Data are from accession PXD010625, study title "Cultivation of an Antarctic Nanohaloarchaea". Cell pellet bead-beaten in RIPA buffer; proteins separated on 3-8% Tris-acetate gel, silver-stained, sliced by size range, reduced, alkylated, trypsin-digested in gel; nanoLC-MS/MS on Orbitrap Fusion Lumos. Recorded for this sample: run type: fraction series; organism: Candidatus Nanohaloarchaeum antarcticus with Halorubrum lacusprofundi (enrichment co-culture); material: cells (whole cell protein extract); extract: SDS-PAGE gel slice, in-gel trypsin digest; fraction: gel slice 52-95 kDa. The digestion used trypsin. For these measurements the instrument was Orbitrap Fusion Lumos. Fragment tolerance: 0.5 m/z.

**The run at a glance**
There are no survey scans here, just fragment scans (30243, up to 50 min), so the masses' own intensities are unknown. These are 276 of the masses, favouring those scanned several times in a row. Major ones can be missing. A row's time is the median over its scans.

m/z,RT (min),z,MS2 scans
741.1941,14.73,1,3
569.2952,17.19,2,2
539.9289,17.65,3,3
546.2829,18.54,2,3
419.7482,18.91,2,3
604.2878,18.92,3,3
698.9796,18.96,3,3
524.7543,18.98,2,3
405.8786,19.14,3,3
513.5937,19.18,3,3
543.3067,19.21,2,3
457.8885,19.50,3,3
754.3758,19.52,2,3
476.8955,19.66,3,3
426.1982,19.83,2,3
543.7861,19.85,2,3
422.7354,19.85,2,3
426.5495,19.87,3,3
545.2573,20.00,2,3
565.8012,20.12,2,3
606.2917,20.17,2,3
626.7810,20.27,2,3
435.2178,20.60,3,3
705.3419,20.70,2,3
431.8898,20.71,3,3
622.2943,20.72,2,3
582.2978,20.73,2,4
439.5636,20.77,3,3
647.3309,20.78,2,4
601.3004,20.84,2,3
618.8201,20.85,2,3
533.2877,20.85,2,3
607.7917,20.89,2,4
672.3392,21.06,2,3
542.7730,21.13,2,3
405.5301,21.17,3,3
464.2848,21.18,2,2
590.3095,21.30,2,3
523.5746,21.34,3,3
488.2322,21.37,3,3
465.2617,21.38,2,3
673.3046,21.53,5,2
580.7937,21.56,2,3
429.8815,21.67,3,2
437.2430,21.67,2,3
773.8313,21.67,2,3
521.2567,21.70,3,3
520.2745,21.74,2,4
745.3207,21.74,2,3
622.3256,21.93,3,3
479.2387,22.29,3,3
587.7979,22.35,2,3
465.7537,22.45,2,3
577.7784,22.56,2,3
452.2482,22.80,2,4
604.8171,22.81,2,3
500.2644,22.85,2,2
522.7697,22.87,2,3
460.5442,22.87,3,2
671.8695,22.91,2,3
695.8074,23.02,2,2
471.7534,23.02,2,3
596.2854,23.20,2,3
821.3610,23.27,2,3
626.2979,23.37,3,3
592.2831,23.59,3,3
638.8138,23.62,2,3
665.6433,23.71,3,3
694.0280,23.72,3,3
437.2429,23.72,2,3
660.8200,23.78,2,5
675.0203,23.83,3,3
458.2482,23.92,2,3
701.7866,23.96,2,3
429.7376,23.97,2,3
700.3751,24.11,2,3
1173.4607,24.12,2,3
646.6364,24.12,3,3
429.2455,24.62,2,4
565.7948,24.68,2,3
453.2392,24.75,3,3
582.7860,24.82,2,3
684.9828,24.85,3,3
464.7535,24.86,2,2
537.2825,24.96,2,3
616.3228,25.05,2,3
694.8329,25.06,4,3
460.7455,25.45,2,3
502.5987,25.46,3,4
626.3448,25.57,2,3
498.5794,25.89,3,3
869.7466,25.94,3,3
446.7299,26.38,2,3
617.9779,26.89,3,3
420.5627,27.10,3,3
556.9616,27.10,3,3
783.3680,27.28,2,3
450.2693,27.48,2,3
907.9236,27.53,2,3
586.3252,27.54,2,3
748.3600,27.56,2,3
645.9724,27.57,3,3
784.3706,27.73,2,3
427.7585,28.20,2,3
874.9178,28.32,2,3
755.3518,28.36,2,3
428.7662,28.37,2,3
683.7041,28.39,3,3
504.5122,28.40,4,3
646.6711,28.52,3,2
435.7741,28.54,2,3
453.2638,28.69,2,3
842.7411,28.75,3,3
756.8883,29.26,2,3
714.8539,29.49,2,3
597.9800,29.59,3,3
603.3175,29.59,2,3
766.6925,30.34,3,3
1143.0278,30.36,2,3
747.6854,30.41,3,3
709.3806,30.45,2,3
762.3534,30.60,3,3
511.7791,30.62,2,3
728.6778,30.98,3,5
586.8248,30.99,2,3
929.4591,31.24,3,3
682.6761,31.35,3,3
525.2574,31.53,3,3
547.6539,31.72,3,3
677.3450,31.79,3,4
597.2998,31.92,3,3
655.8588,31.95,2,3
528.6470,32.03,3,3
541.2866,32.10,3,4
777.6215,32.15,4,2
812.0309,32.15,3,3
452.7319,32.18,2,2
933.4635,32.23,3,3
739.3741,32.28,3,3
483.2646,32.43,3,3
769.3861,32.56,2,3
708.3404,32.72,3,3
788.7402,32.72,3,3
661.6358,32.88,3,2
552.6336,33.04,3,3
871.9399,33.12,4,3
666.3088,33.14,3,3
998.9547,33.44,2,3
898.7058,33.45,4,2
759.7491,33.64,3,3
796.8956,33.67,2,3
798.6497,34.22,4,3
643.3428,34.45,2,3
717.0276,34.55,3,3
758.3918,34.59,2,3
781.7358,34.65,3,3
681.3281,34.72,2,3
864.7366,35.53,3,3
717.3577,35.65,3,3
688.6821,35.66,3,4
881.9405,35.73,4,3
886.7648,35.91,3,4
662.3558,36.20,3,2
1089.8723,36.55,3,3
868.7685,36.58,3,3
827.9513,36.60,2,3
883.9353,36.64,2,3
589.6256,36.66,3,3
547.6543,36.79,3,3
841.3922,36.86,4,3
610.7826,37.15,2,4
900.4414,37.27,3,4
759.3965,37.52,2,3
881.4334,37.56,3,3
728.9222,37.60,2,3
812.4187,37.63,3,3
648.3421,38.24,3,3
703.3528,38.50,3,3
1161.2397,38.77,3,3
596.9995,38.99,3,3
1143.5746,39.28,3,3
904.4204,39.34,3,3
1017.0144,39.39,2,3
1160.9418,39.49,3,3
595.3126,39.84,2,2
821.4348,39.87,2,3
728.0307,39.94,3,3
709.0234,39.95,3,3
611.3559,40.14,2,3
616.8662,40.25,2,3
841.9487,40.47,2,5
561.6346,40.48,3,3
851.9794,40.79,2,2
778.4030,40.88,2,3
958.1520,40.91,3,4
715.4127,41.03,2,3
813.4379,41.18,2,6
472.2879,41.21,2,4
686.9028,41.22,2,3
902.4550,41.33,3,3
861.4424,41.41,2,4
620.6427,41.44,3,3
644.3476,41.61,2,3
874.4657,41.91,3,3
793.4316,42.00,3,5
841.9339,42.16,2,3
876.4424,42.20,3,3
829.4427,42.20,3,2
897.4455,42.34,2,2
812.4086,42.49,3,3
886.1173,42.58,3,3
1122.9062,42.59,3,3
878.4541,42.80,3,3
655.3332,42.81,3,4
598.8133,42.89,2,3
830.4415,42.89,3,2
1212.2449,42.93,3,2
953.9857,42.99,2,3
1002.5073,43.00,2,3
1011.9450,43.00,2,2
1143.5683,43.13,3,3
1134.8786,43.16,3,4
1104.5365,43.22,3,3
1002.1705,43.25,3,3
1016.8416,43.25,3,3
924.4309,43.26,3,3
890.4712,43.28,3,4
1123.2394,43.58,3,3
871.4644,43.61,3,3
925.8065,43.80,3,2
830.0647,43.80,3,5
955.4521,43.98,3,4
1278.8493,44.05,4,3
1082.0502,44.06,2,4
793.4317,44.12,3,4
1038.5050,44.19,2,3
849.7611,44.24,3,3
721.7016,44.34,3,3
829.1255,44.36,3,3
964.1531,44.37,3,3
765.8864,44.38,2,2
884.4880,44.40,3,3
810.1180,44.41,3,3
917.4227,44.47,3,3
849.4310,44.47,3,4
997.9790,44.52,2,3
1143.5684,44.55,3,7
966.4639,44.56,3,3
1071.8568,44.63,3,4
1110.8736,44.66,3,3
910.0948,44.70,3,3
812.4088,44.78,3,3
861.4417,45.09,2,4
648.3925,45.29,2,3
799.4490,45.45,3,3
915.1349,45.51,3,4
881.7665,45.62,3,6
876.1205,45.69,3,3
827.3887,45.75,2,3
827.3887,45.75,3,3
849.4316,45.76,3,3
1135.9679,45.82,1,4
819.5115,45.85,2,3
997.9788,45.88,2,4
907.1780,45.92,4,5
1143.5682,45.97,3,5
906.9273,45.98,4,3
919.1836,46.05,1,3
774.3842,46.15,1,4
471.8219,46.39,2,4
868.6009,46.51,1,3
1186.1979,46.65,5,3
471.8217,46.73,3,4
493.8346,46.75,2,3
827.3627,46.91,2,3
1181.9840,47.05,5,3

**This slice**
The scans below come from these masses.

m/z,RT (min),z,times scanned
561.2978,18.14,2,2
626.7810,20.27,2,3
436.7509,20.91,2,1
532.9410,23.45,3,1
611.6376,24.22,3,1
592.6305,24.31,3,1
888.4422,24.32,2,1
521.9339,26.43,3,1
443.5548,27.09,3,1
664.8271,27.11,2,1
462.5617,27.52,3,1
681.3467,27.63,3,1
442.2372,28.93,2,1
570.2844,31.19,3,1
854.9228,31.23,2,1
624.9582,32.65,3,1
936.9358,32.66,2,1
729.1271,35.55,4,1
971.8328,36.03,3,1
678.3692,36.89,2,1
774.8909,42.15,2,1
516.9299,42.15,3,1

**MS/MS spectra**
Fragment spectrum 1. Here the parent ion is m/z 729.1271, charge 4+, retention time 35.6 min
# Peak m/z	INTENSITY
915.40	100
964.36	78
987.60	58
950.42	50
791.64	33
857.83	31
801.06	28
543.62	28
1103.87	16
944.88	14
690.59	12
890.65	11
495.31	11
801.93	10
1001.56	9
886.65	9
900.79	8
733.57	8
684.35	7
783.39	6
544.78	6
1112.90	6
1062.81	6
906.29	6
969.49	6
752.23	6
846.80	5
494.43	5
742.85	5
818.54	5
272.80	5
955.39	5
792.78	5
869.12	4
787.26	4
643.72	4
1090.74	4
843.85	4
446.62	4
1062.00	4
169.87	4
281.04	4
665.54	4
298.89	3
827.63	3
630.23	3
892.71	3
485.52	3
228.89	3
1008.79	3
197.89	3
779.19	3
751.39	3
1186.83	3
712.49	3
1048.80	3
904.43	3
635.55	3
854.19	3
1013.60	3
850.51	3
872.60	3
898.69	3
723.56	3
Labelled peaks: 543.62 y5, 544.78 y5 iso1, 690.59 y6, 791.64 y7, 792.78 y7 iso1, 801.06 b14²⁺, 857.83 b15²⁺, 886.65 b7, 890.65 y8, 964.36 b17²⁺, 987.60 y9, 1001.56 b8, 1103.87 b20-H2O²⁺, 1112.90 b20²⁺
First choice: LWDRVTDDGRDATVLNVPVTFPPSSR - 0.99

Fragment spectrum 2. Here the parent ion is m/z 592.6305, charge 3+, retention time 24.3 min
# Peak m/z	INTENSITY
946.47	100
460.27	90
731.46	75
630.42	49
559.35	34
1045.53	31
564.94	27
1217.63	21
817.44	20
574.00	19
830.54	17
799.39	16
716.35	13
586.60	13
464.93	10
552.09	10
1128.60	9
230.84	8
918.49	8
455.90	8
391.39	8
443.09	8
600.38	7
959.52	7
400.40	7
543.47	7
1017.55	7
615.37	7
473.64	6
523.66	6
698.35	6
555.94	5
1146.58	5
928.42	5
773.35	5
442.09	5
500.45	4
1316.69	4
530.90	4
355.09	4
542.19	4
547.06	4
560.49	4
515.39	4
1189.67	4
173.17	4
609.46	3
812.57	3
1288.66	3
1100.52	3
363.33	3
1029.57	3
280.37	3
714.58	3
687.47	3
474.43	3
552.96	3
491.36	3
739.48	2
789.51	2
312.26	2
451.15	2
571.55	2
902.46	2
Labelled peaks: 230.84 y4²⁺, 280.37 y5²⁺, 363.33 y3, 460.27 y4, 464.93 b8-H2O²⁺, 500.45 b4, 530.90 y10²⁺, 559.35 y5, 560.49 y5 iso1, 564.94 b10-H2O²⁺, 574.00 b10²⁺, 586.60 precursor-H2O³⁺, 600.38 b11-H2O²⁺, 609.46 b11²⁺, 615.37 b5, 630.42 y6, 716.35 b6, 731.46 y7, 799.39 b7-H2O, 817.44 b7, 830.54 y8, 918.49 a8, 928.42 b8-H2O, 946.47 b8, 959.52 y9, 1045.53 b9, 1128.60 b10-H2O, 1146.58 b10, 1217.63 b11, 1316.69 b12
First choice: VRDEDTTEVTAVPSTR - 0.99

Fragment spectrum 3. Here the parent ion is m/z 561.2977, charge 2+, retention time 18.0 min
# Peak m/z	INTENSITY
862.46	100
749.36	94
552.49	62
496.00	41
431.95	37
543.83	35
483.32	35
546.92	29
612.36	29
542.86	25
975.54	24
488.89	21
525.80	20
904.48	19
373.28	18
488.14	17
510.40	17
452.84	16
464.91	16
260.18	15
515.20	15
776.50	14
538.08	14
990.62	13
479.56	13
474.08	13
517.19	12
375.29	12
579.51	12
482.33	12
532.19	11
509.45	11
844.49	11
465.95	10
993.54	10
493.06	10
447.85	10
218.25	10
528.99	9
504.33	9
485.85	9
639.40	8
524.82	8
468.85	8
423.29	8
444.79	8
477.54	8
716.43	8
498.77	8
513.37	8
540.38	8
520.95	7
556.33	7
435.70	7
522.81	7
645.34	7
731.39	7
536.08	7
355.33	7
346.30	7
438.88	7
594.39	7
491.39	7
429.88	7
Labelled peaks: 218.25 y2, 260.18 b2, 346.30 y3, 355.33 b3-H2O, 373.28 b3, 375.29 y6²⁺, 431.95 y7²⁺, 482.33 a4, 483.32 y4, 496.00 y8²⁺, 510.40 b4, 552.49 precursor-H2O²⁺, 594.39 y5-H2O, 612.36 y5, 639.40 b5, 731.39 y6-H2O, 749.36 y6, 776.50 b6, 844.49 y7-H2O, 862.46 y7, 904.48 b7, 975.54 b8, 990.62 y8
First choice: MKLHEHQAK - 0.99

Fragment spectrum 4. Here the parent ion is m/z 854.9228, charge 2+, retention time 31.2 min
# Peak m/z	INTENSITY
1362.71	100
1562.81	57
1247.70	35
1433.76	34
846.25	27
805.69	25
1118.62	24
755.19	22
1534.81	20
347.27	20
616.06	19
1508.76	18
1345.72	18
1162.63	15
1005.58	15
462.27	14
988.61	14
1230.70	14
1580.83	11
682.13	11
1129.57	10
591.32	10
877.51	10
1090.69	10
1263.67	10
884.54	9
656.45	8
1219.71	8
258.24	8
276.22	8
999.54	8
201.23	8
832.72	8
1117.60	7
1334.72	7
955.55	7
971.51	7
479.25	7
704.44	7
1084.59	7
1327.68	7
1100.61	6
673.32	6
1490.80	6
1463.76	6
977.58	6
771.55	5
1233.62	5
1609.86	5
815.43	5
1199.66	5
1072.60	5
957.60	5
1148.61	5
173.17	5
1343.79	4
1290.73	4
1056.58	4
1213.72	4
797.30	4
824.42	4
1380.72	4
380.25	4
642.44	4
Labelled peaks: 173.17 a2, 201.23 b2, 258.24 y2-H2O, 276.22 y2, 347.27 y3, 462.27 y4, 479.25 b4, 591.32 y5, 616.06 y10²⁺, 682.13 b11²⁺, 704.44 y6, 755.19 y12²⁺, 805.69 y13²⁺, 815.43 y7-NH3, 846.25 precursor-H2O²⁺, 877.51 b7, 971.51 y8-NH3, 977.58 a8, 988.61 y8, 1005.58 b8, 1090.69 a9, 1117.60 y9, 1118.62 b9, 1213.72 y10-NH3, 1219.71 a10, 1230.70 y10, 1247.70 b10, 1327.68 y11-H2O, 1334.72 a11, 1345.72 y11, 1362.71 b11, 1433.76 b12, 1490.80 y12-H2O, 1508.76 y12, 1534.81 a13, 1562.81 b13, 1609.86 y13
First choice: VTYDLERQLEDAEK - 0.99

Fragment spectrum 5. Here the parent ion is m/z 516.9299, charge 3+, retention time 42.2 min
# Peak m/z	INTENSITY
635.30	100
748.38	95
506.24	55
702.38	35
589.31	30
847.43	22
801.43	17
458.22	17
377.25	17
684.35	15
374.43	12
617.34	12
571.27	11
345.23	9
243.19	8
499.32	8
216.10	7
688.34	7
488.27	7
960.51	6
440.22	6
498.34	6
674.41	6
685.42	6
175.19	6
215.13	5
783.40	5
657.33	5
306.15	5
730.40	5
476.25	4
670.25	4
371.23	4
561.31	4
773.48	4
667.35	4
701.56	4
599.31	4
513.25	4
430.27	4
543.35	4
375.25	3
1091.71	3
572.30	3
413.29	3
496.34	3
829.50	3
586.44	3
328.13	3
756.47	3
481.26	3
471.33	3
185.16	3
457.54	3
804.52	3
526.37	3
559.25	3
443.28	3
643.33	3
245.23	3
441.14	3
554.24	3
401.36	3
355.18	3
Labelled peaks: 175.19 y1, 216.10 b2, 306.15 y2, 328.13 b3-NH3, 345.23 b3, 374.43 y6²⁺, 377.25 y3, 401.36 b7²⁺, 430.27 a4, 440.22 b4-H2O, 458.22 b4, 488.27 y4-H2O, 506.24 y4, 561.31 a5, 571.27 b5-H2O, 589.31 b5, 617.34 y5-H2O, 635.30 y5, 667.35 y11²⁺, 684.35 b6-H2O, 685.42 b6-H2O iso1, 702.38 b6, 730.40 y6-H2O, 748.38 y6, 783.40 b7-H2O, 801.43 b7, 847.43 y7, 960.51 y8, 1091.71 y9
First choice: SQEIMLVLEEAMR - 0.99

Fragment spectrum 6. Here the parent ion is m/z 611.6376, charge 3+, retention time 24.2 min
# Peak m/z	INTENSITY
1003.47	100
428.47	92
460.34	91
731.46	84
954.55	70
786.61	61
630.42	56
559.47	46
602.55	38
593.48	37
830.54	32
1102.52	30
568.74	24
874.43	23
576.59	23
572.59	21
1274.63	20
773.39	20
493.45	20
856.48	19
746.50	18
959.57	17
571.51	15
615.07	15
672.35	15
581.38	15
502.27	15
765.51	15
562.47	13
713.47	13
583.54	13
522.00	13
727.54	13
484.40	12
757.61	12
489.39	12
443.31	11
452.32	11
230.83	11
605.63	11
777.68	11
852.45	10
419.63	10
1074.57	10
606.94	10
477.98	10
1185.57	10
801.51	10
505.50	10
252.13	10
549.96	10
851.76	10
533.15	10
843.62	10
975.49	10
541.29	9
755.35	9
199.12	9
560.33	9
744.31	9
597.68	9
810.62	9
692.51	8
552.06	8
Labelled peaks: 230.83 y4²⁺, 443.31 y4-NH3, 460.34 y4, 493.45 b8-H2O²⁺, 502.27 b8²⁺, 522.00 y10-H2O²⁺, 552.06 b9²⁺, 559.47 y5, 560.33 y5 iso1, 581.38 y11²⁺, 593.48 b10-H2O²⁺, 602.55 b10²⁺, 630.42 y6, 672.35 b5, 713.47 y7-H2O, 731.46 y7, 755.35 b6-H2O, 773.39 b6, 830.54 y8, 856.48 b7-H2O, 874.43 b7, 959.57 y9, 1003.47 b8, 1102.52 b9, 1185.57 b10-H2O, 1274.63 b11
First choice: VRD(cam)EDTTEVTAVPSTR - 0.20; VRDED(cam)TTEVTAVPSTR - 0.20; VRDE(cam)DTTEVTAVPSTR - 0.15; (cam)-VRDEDTTEVTAVPSTR - 0.10

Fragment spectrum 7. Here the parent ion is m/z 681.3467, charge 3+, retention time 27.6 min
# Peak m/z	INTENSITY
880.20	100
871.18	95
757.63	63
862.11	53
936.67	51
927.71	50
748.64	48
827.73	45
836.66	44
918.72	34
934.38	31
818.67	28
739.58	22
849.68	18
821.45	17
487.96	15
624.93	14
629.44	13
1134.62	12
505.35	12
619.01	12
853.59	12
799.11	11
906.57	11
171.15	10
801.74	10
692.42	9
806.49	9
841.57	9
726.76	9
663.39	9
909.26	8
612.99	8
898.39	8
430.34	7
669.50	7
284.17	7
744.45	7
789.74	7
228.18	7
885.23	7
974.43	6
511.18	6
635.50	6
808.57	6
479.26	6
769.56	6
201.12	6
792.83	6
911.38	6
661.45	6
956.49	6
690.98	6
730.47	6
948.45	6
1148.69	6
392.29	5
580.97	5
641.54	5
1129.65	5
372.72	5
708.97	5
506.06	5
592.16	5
Labelled peaks: 171.15 b2, 284.17 b3, 372.72 y5²⁺, 487.96 y7²⁺, 505.35 y12³⁺, 624.93 y16³⁺, 708.97 y11²⁺, 744.45 y5, 757.63 y12²⁺, 799.11 y13-H2O²⁺, 836.66 y14²⁺, 841.57 y6-H2O, 880.20 y15²⁺, 934.38 b17²⁺, 936.67 y16²⁺, 956.49 y7-H2O, 974.43 y7
First choice: GILSGTPEVVDDDRERQR - 0.95

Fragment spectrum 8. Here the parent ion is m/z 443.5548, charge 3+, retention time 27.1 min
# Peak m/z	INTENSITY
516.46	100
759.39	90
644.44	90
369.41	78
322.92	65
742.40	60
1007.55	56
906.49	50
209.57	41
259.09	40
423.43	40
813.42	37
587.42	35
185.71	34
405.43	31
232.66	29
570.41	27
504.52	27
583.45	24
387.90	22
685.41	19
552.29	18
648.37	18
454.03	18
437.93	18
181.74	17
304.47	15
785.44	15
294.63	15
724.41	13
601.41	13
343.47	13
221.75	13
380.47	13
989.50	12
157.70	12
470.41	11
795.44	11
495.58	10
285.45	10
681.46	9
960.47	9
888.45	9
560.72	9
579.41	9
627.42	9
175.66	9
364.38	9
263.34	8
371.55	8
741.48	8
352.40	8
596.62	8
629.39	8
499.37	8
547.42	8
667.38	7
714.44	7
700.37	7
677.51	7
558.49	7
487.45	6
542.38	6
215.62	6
Labelled peaks: 215.62 y6³⁺, 322.92 y6²⁺, 343.47 b6²⁺, 369.41 y3, 380.47 y7²⁺, 423.43 b4, 437.93 precursor-H2O³⁺, 454.03 y8²⁺, 499.37 y4-NH3, 504.52 y9²⁺, 516.46 y4, 542.38 a5, 570.41 b5, 587.42 y5, 596.62 y11²⁺, 644.44 y6, 667.38 b6-H2O, 685.41 b6, 724.41 b7-H2O, 742.40 b7, 759.39 y7, 795.44 b8-H2O, 813.42 b8, 906.49 y8, 960.47 b9, 1007.55 y9
First choice: HAITFDGAFHGR - 0.99

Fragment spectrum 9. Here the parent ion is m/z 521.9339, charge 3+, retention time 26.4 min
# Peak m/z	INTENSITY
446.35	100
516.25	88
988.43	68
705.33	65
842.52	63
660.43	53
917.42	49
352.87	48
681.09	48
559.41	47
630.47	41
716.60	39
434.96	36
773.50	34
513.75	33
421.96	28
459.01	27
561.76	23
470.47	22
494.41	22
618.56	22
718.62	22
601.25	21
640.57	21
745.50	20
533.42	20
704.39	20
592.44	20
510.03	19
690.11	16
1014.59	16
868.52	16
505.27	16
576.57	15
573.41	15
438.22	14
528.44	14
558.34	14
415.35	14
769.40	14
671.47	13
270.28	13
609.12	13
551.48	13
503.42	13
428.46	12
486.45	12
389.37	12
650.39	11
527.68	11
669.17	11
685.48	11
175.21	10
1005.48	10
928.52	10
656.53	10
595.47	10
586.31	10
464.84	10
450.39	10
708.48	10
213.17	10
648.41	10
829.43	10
Labelled peaks: 175.21 y1, 270.28 y2-H2O, 352.87 b8-H2O²⁺, 389.37 y3, 421.96 y8²⁺, 446.35 y4, 494.41 b11-H2O²⁺, 503.42 b11²⁺, 516.25 precursor-H2O³⁺, 559.41 y5, 576.57 y11²⁺, 630.47 y6, 640.57 y13²⁺, 690.11 y14²⁺, 704.39 b8-H2O, 718.62 y15²⁺, 745.50 y7, 842.52 y8, 1005.48 b11, 1014.59 y10
First choice: QGVGAHGDPDAIGTLR - 0.99

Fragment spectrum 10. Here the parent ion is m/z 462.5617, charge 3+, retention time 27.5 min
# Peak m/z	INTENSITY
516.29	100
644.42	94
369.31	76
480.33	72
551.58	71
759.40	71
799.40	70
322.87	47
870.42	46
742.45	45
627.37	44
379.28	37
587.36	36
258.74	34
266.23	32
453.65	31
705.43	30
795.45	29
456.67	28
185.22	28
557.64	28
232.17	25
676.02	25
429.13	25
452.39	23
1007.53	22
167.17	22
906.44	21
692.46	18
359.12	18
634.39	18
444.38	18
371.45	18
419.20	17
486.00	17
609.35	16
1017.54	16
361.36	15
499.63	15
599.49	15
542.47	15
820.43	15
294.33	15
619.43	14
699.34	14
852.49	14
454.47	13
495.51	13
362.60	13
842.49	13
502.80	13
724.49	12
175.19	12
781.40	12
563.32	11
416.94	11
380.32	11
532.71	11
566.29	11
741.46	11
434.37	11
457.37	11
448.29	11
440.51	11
Labelled peaks: 167.17 a1, 175.19 y1, 185.22 y3²⁺, 232.17 y2, 258.74 y4²⁺, 266.23 b2, 294.33 y5²⁺, 322.87 y6²⁺, 369.31 y3, 379.28 b3, 453.65 y8²⁺, 456.67 precursor-H2O³⁺, 480.33 b4, 516.29 y4, 587.36 y5, 609.35 b5-H2O, 627.37 b5, 644.42 y6, 742.45 b6, 759.40 y7, 781.40 b7-H2O, 799.40 b7, 852.49 b8-H2O, 870.42 b8, 906.44 y8, 1007.53 y9, 1017.54 b9
First choice: (cam)-HAITFDGAFHGR - 0.45; H(cam)AITFDGAFHGR - 0.30

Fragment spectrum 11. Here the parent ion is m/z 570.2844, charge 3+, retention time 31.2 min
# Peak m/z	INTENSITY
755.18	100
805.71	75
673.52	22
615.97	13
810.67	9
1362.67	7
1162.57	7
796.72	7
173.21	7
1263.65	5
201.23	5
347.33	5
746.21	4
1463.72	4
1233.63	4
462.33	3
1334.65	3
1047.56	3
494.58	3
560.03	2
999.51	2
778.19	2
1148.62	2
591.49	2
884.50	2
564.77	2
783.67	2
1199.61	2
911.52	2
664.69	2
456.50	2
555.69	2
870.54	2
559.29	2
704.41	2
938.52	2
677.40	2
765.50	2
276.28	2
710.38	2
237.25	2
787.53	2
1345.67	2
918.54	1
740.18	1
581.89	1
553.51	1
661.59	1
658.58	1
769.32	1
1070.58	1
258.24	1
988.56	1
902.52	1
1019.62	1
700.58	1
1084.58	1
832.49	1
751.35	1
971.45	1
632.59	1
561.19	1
Same neutral mass as scan 4, at another charge and at about the same time. The peaks in common include scan 4's b2, b11, y3, y4, y5, y12²⁺ and y13²⁺.
Labelled peaks: 173.21 a2, 201.23 b2, 347.33 y3, 462.33 y4, 560.03 b9²⁺, 591.49 y5, 755.18 y12²⁺, 796.72 y13-H2O²⁺, 805.71 y13²⁺, 832.49 y7, 1362.67 b11
First choice: VTYDLERQLEDAEK - 0.99

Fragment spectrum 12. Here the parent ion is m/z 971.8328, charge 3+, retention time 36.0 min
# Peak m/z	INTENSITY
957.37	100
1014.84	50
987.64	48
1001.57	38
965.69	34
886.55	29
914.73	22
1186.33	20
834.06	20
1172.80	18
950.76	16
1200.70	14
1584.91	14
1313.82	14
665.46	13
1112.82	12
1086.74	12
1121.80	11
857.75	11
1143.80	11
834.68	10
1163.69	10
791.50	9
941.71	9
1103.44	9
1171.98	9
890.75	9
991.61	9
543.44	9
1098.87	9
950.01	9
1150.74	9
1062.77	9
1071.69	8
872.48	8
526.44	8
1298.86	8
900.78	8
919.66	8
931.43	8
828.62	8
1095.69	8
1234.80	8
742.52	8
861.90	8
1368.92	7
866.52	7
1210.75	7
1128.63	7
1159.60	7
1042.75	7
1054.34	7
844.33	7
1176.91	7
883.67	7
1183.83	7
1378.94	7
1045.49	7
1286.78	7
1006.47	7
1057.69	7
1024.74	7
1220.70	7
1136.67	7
The same neutral mass as scan 1, in a different charge state and at about the same time. Shared peaks include that scan's b7, b8, b15²⁺, b20²⁺, y7 and y9.
Labelled peaks: 526.44 y5-NH3, 543.44 y5 or a4, 665.46 b11²⁺, 791.50 y7, 834.06 y23³⁺, 857.75 b15²⁺, 872.48 y24³⁺ or y8-H2O, 886.55 b7, 914.73 b16²⁺, 919.66 y17-H2O²⁺, 957.37 y18²⁺, 987.64 y9, 1001.57 b8, 1014.84 y19²⁺, 1086.74 y10, 1112.82 b20²⁺, 1186.33 b21²⁺, 1200.70 y11, 1234.80 b22²⁺, 1298.86 y24-H2O²⁺, 1313.82 y12, 1584.91 y15
First choice: LWDRVTDDGRDATVLNVPVTFPPSSR - 0.99

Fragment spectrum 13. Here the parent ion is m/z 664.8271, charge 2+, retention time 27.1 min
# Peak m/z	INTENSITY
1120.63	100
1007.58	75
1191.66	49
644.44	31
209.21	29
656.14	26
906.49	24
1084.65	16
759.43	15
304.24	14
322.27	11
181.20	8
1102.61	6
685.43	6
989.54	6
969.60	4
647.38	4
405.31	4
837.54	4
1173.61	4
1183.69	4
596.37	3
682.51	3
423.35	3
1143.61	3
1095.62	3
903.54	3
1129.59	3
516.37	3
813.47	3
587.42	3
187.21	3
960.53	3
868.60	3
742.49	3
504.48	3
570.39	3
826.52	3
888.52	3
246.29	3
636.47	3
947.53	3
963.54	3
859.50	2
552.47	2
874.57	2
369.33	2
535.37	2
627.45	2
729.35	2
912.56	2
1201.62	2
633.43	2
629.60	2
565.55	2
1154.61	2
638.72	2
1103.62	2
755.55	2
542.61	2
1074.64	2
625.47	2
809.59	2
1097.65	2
Same neutral mass as scan 8, in a different charge state and at about the same time. Shared peaks include scan 8's y3, y4, y5, y6, y7, y8, y9 and y11²⁺.
Labelled peaks: 181.20 a2, 209.21 b2, 304.24 b3-H2O, 322.27 b3, 369.33 y3, 405.31 b4-H2O, 423.35 b4, 516.37 y4, 552.47 b5-H2O, 587.42 y5, 596.37 y11²⁺, 627.45 y6-NH3, 644.44 y6, 656.14 precursor-H2O²⁺, 685.43 b6, 759.43 y7, 813.47 b8, 888.52 y8-H2O, 906.49 y8, 960.53 b9, 989.54 y9-H2O, 1007.58 y9, 1097.65 b10, 1102.61 y10-H2O, 1120.63 y10, 1154.61 b11, 1173.61 y11-H2O, 1191.66 y11
First choice: HAITFDGAFHGR - 0.99

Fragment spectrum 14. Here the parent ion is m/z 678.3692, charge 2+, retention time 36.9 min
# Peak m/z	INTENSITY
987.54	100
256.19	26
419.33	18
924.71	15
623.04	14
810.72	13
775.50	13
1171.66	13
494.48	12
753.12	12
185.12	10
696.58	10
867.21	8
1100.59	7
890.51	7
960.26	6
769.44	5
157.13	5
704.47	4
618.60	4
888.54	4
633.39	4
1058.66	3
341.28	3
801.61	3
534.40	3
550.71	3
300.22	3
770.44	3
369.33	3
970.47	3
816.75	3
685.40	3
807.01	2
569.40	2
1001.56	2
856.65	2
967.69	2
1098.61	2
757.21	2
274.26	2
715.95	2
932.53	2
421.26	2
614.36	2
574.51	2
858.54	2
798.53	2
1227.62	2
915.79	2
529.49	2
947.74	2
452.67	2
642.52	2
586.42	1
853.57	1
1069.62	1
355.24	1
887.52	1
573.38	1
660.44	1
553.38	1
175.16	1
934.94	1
Labelled peaks: 175.16 y1, 185.12 b2, 256.19 b3, 341.28 a4, 369.33 b4, 419.33 y3, 494.48 y9²⁺, 534.40 y4, 633.39 y5, 704.47 y6, 775.50 y7, 890.51 y8, 970.47 y9-NH3, 987.54 y9, 1100.59 y10, 1171.66 y11
First choice: AIALPDAAVDPFR - 0.99

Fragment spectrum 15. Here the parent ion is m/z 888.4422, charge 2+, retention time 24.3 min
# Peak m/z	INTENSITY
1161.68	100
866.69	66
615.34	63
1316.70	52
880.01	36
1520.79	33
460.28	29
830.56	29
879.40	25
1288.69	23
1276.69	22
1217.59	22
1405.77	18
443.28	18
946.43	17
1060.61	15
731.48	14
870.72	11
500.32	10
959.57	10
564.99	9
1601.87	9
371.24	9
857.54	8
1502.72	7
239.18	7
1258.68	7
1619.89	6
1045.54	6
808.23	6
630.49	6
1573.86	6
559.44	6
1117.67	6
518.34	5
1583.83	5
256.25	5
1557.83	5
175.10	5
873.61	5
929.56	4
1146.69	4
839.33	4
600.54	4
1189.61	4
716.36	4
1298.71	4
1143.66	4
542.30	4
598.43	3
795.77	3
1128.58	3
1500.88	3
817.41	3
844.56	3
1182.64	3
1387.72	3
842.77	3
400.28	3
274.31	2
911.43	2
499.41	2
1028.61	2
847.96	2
The same neutral mass as scan 2, at another charge and at about the same time. The peaks in common include that scan's b11, b12, y4, y5, y6, y7, y8 and y9.
Labelled peaks: 175.10 y1, 239.18 b2-NH3, 256.25 b2, 371.24 b3, 443.28 y4-NH3, 460.28 y4, 500.32 b4, 542.30 y5-NH3, 559.44 y5, 564.99 b10-H2O²⁺, 598.43 b5-NH3, 615.34 b5, 630.49 y6, 716.36 b6, 731.48 y7, 817.41 b7, 830.56 y8, 879.40 precursor-H2O²⁺, 929.56 b8-NH3, 946.43 b8, 959.57 y9, 1028.61 b9-NH3, 1045.54 b9, 1060.61 y10, 1128.58 b10-H2O, 1143.66 y11-H2O, 1146.69 b10, 1161.68 y11, 1189.61 a11, 1217.59 b11, 1258.68 y12-H2O, 1276.69 y12, 1288.69 a12, 1298.71 b12-H2O, 1316.70 b12, 1387.72 y13-H2O, 1405.77 y13, 1500.88 b14, 1502.72 y14-H2O, 1520.79 y14, 1573.86 a15, 1583.83 b15-H2O, 1601.87 b15
First choice: VRDEDTTEVTAVPSTR - 0.99

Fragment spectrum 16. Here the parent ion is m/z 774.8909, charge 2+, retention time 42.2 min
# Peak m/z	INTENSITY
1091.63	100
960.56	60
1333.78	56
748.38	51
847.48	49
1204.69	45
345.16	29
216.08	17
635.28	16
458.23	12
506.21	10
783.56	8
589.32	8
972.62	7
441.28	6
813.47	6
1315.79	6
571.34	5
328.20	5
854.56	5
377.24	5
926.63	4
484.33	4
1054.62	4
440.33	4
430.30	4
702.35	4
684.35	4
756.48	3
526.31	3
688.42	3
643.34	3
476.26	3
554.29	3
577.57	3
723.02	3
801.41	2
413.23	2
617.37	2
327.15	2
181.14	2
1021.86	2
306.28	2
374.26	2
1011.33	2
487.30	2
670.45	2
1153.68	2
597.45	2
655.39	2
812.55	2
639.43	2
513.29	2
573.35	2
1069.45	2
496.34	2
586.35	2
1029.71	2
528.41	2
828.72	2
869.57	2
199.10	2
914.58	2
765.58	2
Same neutral mass as scan 5, in a different charge state and at about the same time. The peaks in common include that scan's y2, y3, y4, y5, y6, y7, y8 and y9.
Labelled peaks: 199.10 b2-NH3, 216.08 b2, 306.28 y2, 327.15 b3-H2O, 328.20 b3-NH3, 345.16 b3, 377.24 y3, 430.30 a4, 440.33 b4-H2O, 441.28 b4-NH3, 458.23 b4, 506.21 y4, 571.34 b5-H2O, 589.32 b5, 617.37 y5-H2O, 635.28 y5, 684.35 b6-H2O, 702.35 b6, 748.38 y6, 783.56 b7-H2O, 801.41 b7, 847.48 y7, 914.58 b8, 960.56 y8, 1091.63 y9, 1204.69 y10, 1315.79 y11-H2O, 1333.78 y11
First choice: SQEIMLVLEEAMR - 0.99

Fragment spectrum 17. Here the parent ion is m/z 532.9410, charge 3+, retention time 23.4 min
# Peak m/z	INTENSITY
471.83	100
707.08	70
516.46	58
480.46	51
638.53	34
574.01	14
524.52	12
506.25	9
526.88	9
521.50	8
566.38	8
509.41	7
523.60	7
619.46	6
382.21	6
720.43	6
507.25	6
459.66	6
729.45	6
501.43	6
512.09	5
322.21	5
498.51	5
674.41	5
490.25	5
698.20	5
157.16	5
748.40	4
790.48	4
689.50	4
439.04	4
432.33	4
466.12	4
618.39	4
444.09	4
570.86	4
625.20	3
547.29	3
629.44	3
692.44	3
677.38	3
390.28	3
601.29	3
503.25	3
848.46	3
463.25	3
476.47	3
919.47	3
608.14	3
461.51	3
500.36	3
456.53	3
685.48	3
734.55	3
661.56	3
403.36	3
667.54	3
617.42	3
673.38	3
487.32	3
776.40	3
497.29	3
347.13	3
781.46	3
Labelled peaks: 322.21 b3, 347.13 y3, 471.83 y13³⁺, 516.46 y10²⁺, 526.88 precursor-H2O³⁺, 547.29 y5, 566.38 b5, 574.01 y11²⁺, 618.39 y6, 638.53 y12²⁺, 689.50 y7, 707.08 y13²⁺, 776.40 y8
First choice: AIHEDVRSAAAEATR - 0.99

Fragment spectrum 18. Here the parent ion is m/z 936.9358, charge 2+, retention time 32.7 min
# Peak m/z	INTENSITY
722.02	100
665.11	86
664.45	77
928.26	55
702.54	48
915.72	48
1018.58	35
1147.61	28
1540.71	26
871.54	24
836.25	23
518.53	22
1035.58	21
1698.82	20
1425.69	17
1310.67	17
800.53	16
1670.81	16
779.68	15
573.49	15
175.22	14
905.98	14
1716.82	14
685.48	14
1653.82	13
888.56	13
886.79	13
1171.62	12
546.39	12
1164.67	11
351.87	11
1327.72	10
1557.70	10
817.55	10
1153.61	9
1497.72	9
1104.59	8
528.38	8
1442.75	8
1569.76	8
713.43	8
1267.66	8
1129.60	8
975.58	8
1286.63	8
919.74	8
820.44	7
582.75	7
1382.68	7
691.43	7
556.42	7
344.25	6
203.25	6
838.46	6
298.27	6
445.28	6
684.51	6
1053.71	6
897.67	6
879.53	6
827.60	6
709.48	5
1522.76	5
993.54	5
Labelled peaks: 175.22 y1 or a2, 203.25 b2, 298.27 b3-H2O, 518.53 y8²⁺, 528.38 b5-H2O, 546.39 b5, 556.42 y4-NH3, 573.49 y4, 582.75 y9²⁺, 664.45 y10²⁺, 684.51 y5-H2O, 685.48 y5-NH3, 691.43 b6-H2O, 702.54 y5, 709.48 b6, 722.02 y11²⁺, 779.68 y12²⁺, 800.53 y6-NH3, 817.55 y6, 820.44 b7-H2O, 836.25 y13²⁺, 838.46 b7, 871.54 y7-NH3, 886.79 y14²⁺, 888.56 y7, 928.26 precursor-H2O²⁺, 1018.58 y8-NH3, 1035.58 y8, 1147.61 y9-NH3, 1153.61 b10-H2O, 1164.67 y9, 1171.62 b10, 1310.67 y10-NH3, 1327.72 y10, 1425.69 y11-NH3, 1442.75 y11, 1540.71 y12-NH3, 1557.70 y12, 1569.76 b13, 1653.82 y13-NH3, 1670.81 y13, 1698.82 b14
First choice: TTLDDYEFADELRER - 0.99

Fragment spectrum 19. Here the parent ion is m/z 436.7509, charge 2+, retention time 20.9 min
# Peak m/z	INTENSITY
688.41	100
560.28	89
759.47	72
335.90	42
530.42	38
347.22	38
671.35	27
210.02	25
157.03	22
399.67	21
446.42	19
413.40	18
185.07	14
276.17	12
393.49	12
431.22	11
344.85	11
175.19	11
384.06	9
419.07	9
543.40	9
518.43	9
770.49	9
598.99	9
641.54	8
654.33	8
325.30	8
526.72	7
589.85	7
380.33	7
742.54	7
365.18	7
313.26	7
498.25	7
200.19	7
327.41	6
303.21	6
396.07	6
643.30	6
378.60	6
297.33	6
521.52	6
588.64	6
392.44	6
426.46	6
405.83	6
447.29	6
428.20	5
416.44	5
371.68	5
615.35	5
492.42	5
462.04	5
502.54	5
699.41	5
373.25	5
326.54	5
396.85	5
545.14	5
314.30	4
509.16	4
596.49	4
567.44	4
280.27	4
Labelled peaks: 175.19 y1, 185.07 b2, 276.17 y2, 313.26 b3, 335.90 y6-H2O²⁺, 344.85 y6²⁺, 347.22 y3, 446.42 y4, 447.29 y4 iso1, 543.40 y5-NH3, 560.28 y5, 671.35 y6-NH3, 688.41 y6, 759.47 y7
First choice: LAQNVATR - 0.99

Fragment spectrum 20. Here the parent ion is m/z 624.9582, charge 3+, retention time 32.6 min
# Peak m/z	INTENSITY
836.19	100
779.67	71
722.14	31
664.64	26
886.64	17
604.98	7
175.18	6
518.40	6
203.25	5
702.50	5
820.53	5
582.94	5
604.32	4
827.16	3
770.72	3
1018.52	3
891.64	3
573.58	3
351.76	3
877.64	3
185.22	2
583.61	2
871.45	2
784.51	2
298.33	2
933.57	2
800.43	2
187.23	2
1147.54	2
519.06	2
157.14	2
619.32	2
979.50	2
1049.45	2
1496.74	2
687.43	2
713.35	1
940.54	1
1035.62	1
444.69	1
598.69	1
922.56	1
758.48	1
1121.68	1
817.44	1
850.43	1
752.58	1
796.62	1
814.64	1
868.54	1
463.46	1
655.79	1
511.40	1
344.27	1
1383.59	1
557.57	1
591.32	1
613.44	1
The same neutral mass as scan 18, in a different charge state and at about the same time. The peaks in common include that scan's y4, y5, y9²⁺, y10²⁺, y11²⁺, y12²⁺, y13²⁺ and y14²⁺.
Labelled peaks: 185.22 b2-H2O, 203.25 b2, 298.33 b3-H2O, 351.76 y5²⁺, 573.58 y4, 582.94 y9²⁺, 664.64 y10²⁺, 702.50 y5, 722.14 y11²⁺, 779.67 y12²⁺, 820.53 b7-H2O, 827.16 y13-H2O²⁺, 836.19 y13²⁺, 871.45 y7-NH3, 877.64 y14-H2O²⁺, 886.64 y14²⁺, 1018.52 y8-NH3
First choice: TTLDDYEFADELRER - 0.99

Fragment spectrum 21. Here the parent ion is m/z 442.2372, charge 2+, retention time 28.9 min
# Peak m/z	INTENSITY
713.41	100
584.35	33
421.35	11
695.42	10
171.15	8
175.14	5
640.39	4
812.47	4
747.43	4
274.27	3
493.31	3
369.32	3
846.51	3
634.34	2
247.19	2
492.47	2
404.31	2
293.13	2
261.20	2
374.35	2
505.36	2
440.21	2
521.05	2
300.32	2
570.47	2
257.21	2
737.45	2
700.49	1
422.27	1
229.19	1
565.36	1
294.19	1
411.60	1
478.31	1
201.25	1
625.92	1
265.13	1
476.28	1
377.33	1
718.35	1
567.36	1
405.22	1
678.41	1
Labelled peaks: 171.15 b2, 175.14 y1, 274.27 y2, 404.31 y3-NH3, 421.35 y3, 422.27 y3 iso1, 584.35 y4, 695.42 y5-H2O, 713.41 y5, 812.47 y6
First choice: AVEYFVR - 0.99

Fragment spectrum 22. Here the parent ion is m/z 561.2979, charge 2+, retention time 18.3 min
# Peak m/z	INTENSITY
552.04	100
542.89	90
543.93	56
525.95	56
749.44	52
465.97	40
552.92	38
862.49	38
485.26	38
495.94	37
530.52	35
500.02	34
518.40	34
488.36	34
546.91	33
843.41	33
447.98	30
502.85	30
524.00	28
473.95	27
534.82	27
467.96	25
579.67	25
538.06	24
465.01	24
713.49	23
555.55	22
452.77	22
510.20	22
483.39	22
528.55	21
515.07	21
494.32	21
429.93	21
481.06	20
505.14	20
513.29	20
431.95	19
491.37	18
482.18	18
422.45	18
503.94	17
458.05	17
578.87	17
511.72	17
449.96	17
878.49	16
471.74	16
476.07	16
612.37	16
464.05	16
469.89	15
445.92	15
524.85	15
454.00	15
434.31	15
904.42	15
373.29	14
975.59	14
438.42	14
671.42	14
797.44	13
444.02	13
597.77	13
Same precursor as scan 3 and at about the same time. The peaks in common include scan 3's b7, b8, y4, y5, y6, y7, y7²⁺ and y8²⁺.
Labelled peaks: 373.29 b3, 431.95 y7²⁺, 483.39 y4, 488.36 b8²⁺, 495.94 y8²⁺, 510.20 b4, 552.04 precursor-H2O²⁺, 612.37 y5, 749.44 y6, 862.49 y7, 904.42 b7, 975.59 b8
First choice: MKLHEHQAK - 0.99

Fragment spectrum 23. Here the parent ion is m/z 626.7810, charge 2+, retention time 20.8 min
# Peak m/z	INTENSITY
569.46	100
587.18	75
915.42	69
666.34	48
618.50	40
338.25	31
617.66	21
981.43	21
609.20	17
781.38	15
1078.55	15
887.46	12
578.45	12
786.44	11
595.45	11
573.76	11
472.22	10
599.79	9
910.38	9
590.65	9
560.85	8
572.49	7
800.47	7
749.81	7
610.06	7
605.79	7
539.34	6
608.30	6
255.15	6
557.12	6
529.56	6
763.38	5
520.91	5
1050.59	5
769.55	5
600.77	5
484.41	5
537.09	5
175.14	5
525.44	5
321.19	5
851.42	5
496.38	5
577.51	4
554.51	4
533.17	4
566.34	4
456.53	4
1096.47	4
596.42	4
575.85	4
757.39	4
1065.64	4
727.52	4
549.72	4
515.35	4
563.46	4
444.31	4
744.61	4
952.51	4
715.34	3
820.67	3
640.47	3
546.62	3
Labelled peaks: 175.14 y1, 255.15 b2-NH3, 321.19 y2-NH3, 338.25 y2, 444.31 a4, 472.22 b4, 569.46 y10²⁺, 587.18 b5, 595.45 y5, 596.42 y5 iso1, 617.66 precursor-H2O²⁺, 666.34 y6, 715.34 b7, 763.38 y7-H2O, 781.38 y7, 786.44 b8, 887.46 a9, 910.38 y8, 915.42 b9, 981.43 y9, 1078.55 b10
First choice: DRAEDAGAEYR - 0.99

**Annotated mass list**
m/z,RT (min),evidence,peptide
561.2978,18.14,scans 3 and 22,MKLHEHQAK
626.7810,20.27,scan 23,DRAEDAGAEYR
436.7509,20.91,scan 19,LAQNVATR
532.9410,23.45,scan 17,AIHEDVRSAAAEATR
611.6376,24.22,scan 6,VRD(cam)EDTTEVTAVPSTR (only a guess)
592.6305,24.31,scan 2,VRDEDTTEVTAVPSTR
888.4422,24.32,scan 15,VRDEDTTEVTAVPSTR
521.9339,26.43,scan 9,QGVGAHGDPDAIGTLR
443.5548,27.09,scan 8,HAITFDGAFHGR
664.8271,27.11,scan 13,HAITFDGAFHGR
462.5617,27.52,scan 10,(cam)-HAITFDGAFHGR (only a guess)
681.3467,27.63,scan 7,GILSGTPEVVDDDRERQR
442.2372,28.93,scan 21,AVEYFVR
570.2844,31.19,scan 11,VTYDLERQLEDAEK
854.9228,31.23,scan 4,VTYDLERQLEDAEK
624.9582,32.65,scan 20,TTLDDYEFADELRER
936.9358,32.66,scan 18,TTLDDYEFADELRER
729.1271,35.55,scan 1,LWDRVTDDGRDATVLNVPVTFPPSSR
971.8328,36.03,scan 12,LWDRVTDDGRDATVLNVPVTFPPSSR
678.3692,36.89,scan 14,AIALPDAAVDPFR
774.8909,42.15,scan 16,SQEIMLVLEEAMR
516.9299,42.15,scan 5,SQEIMLVLEEAMR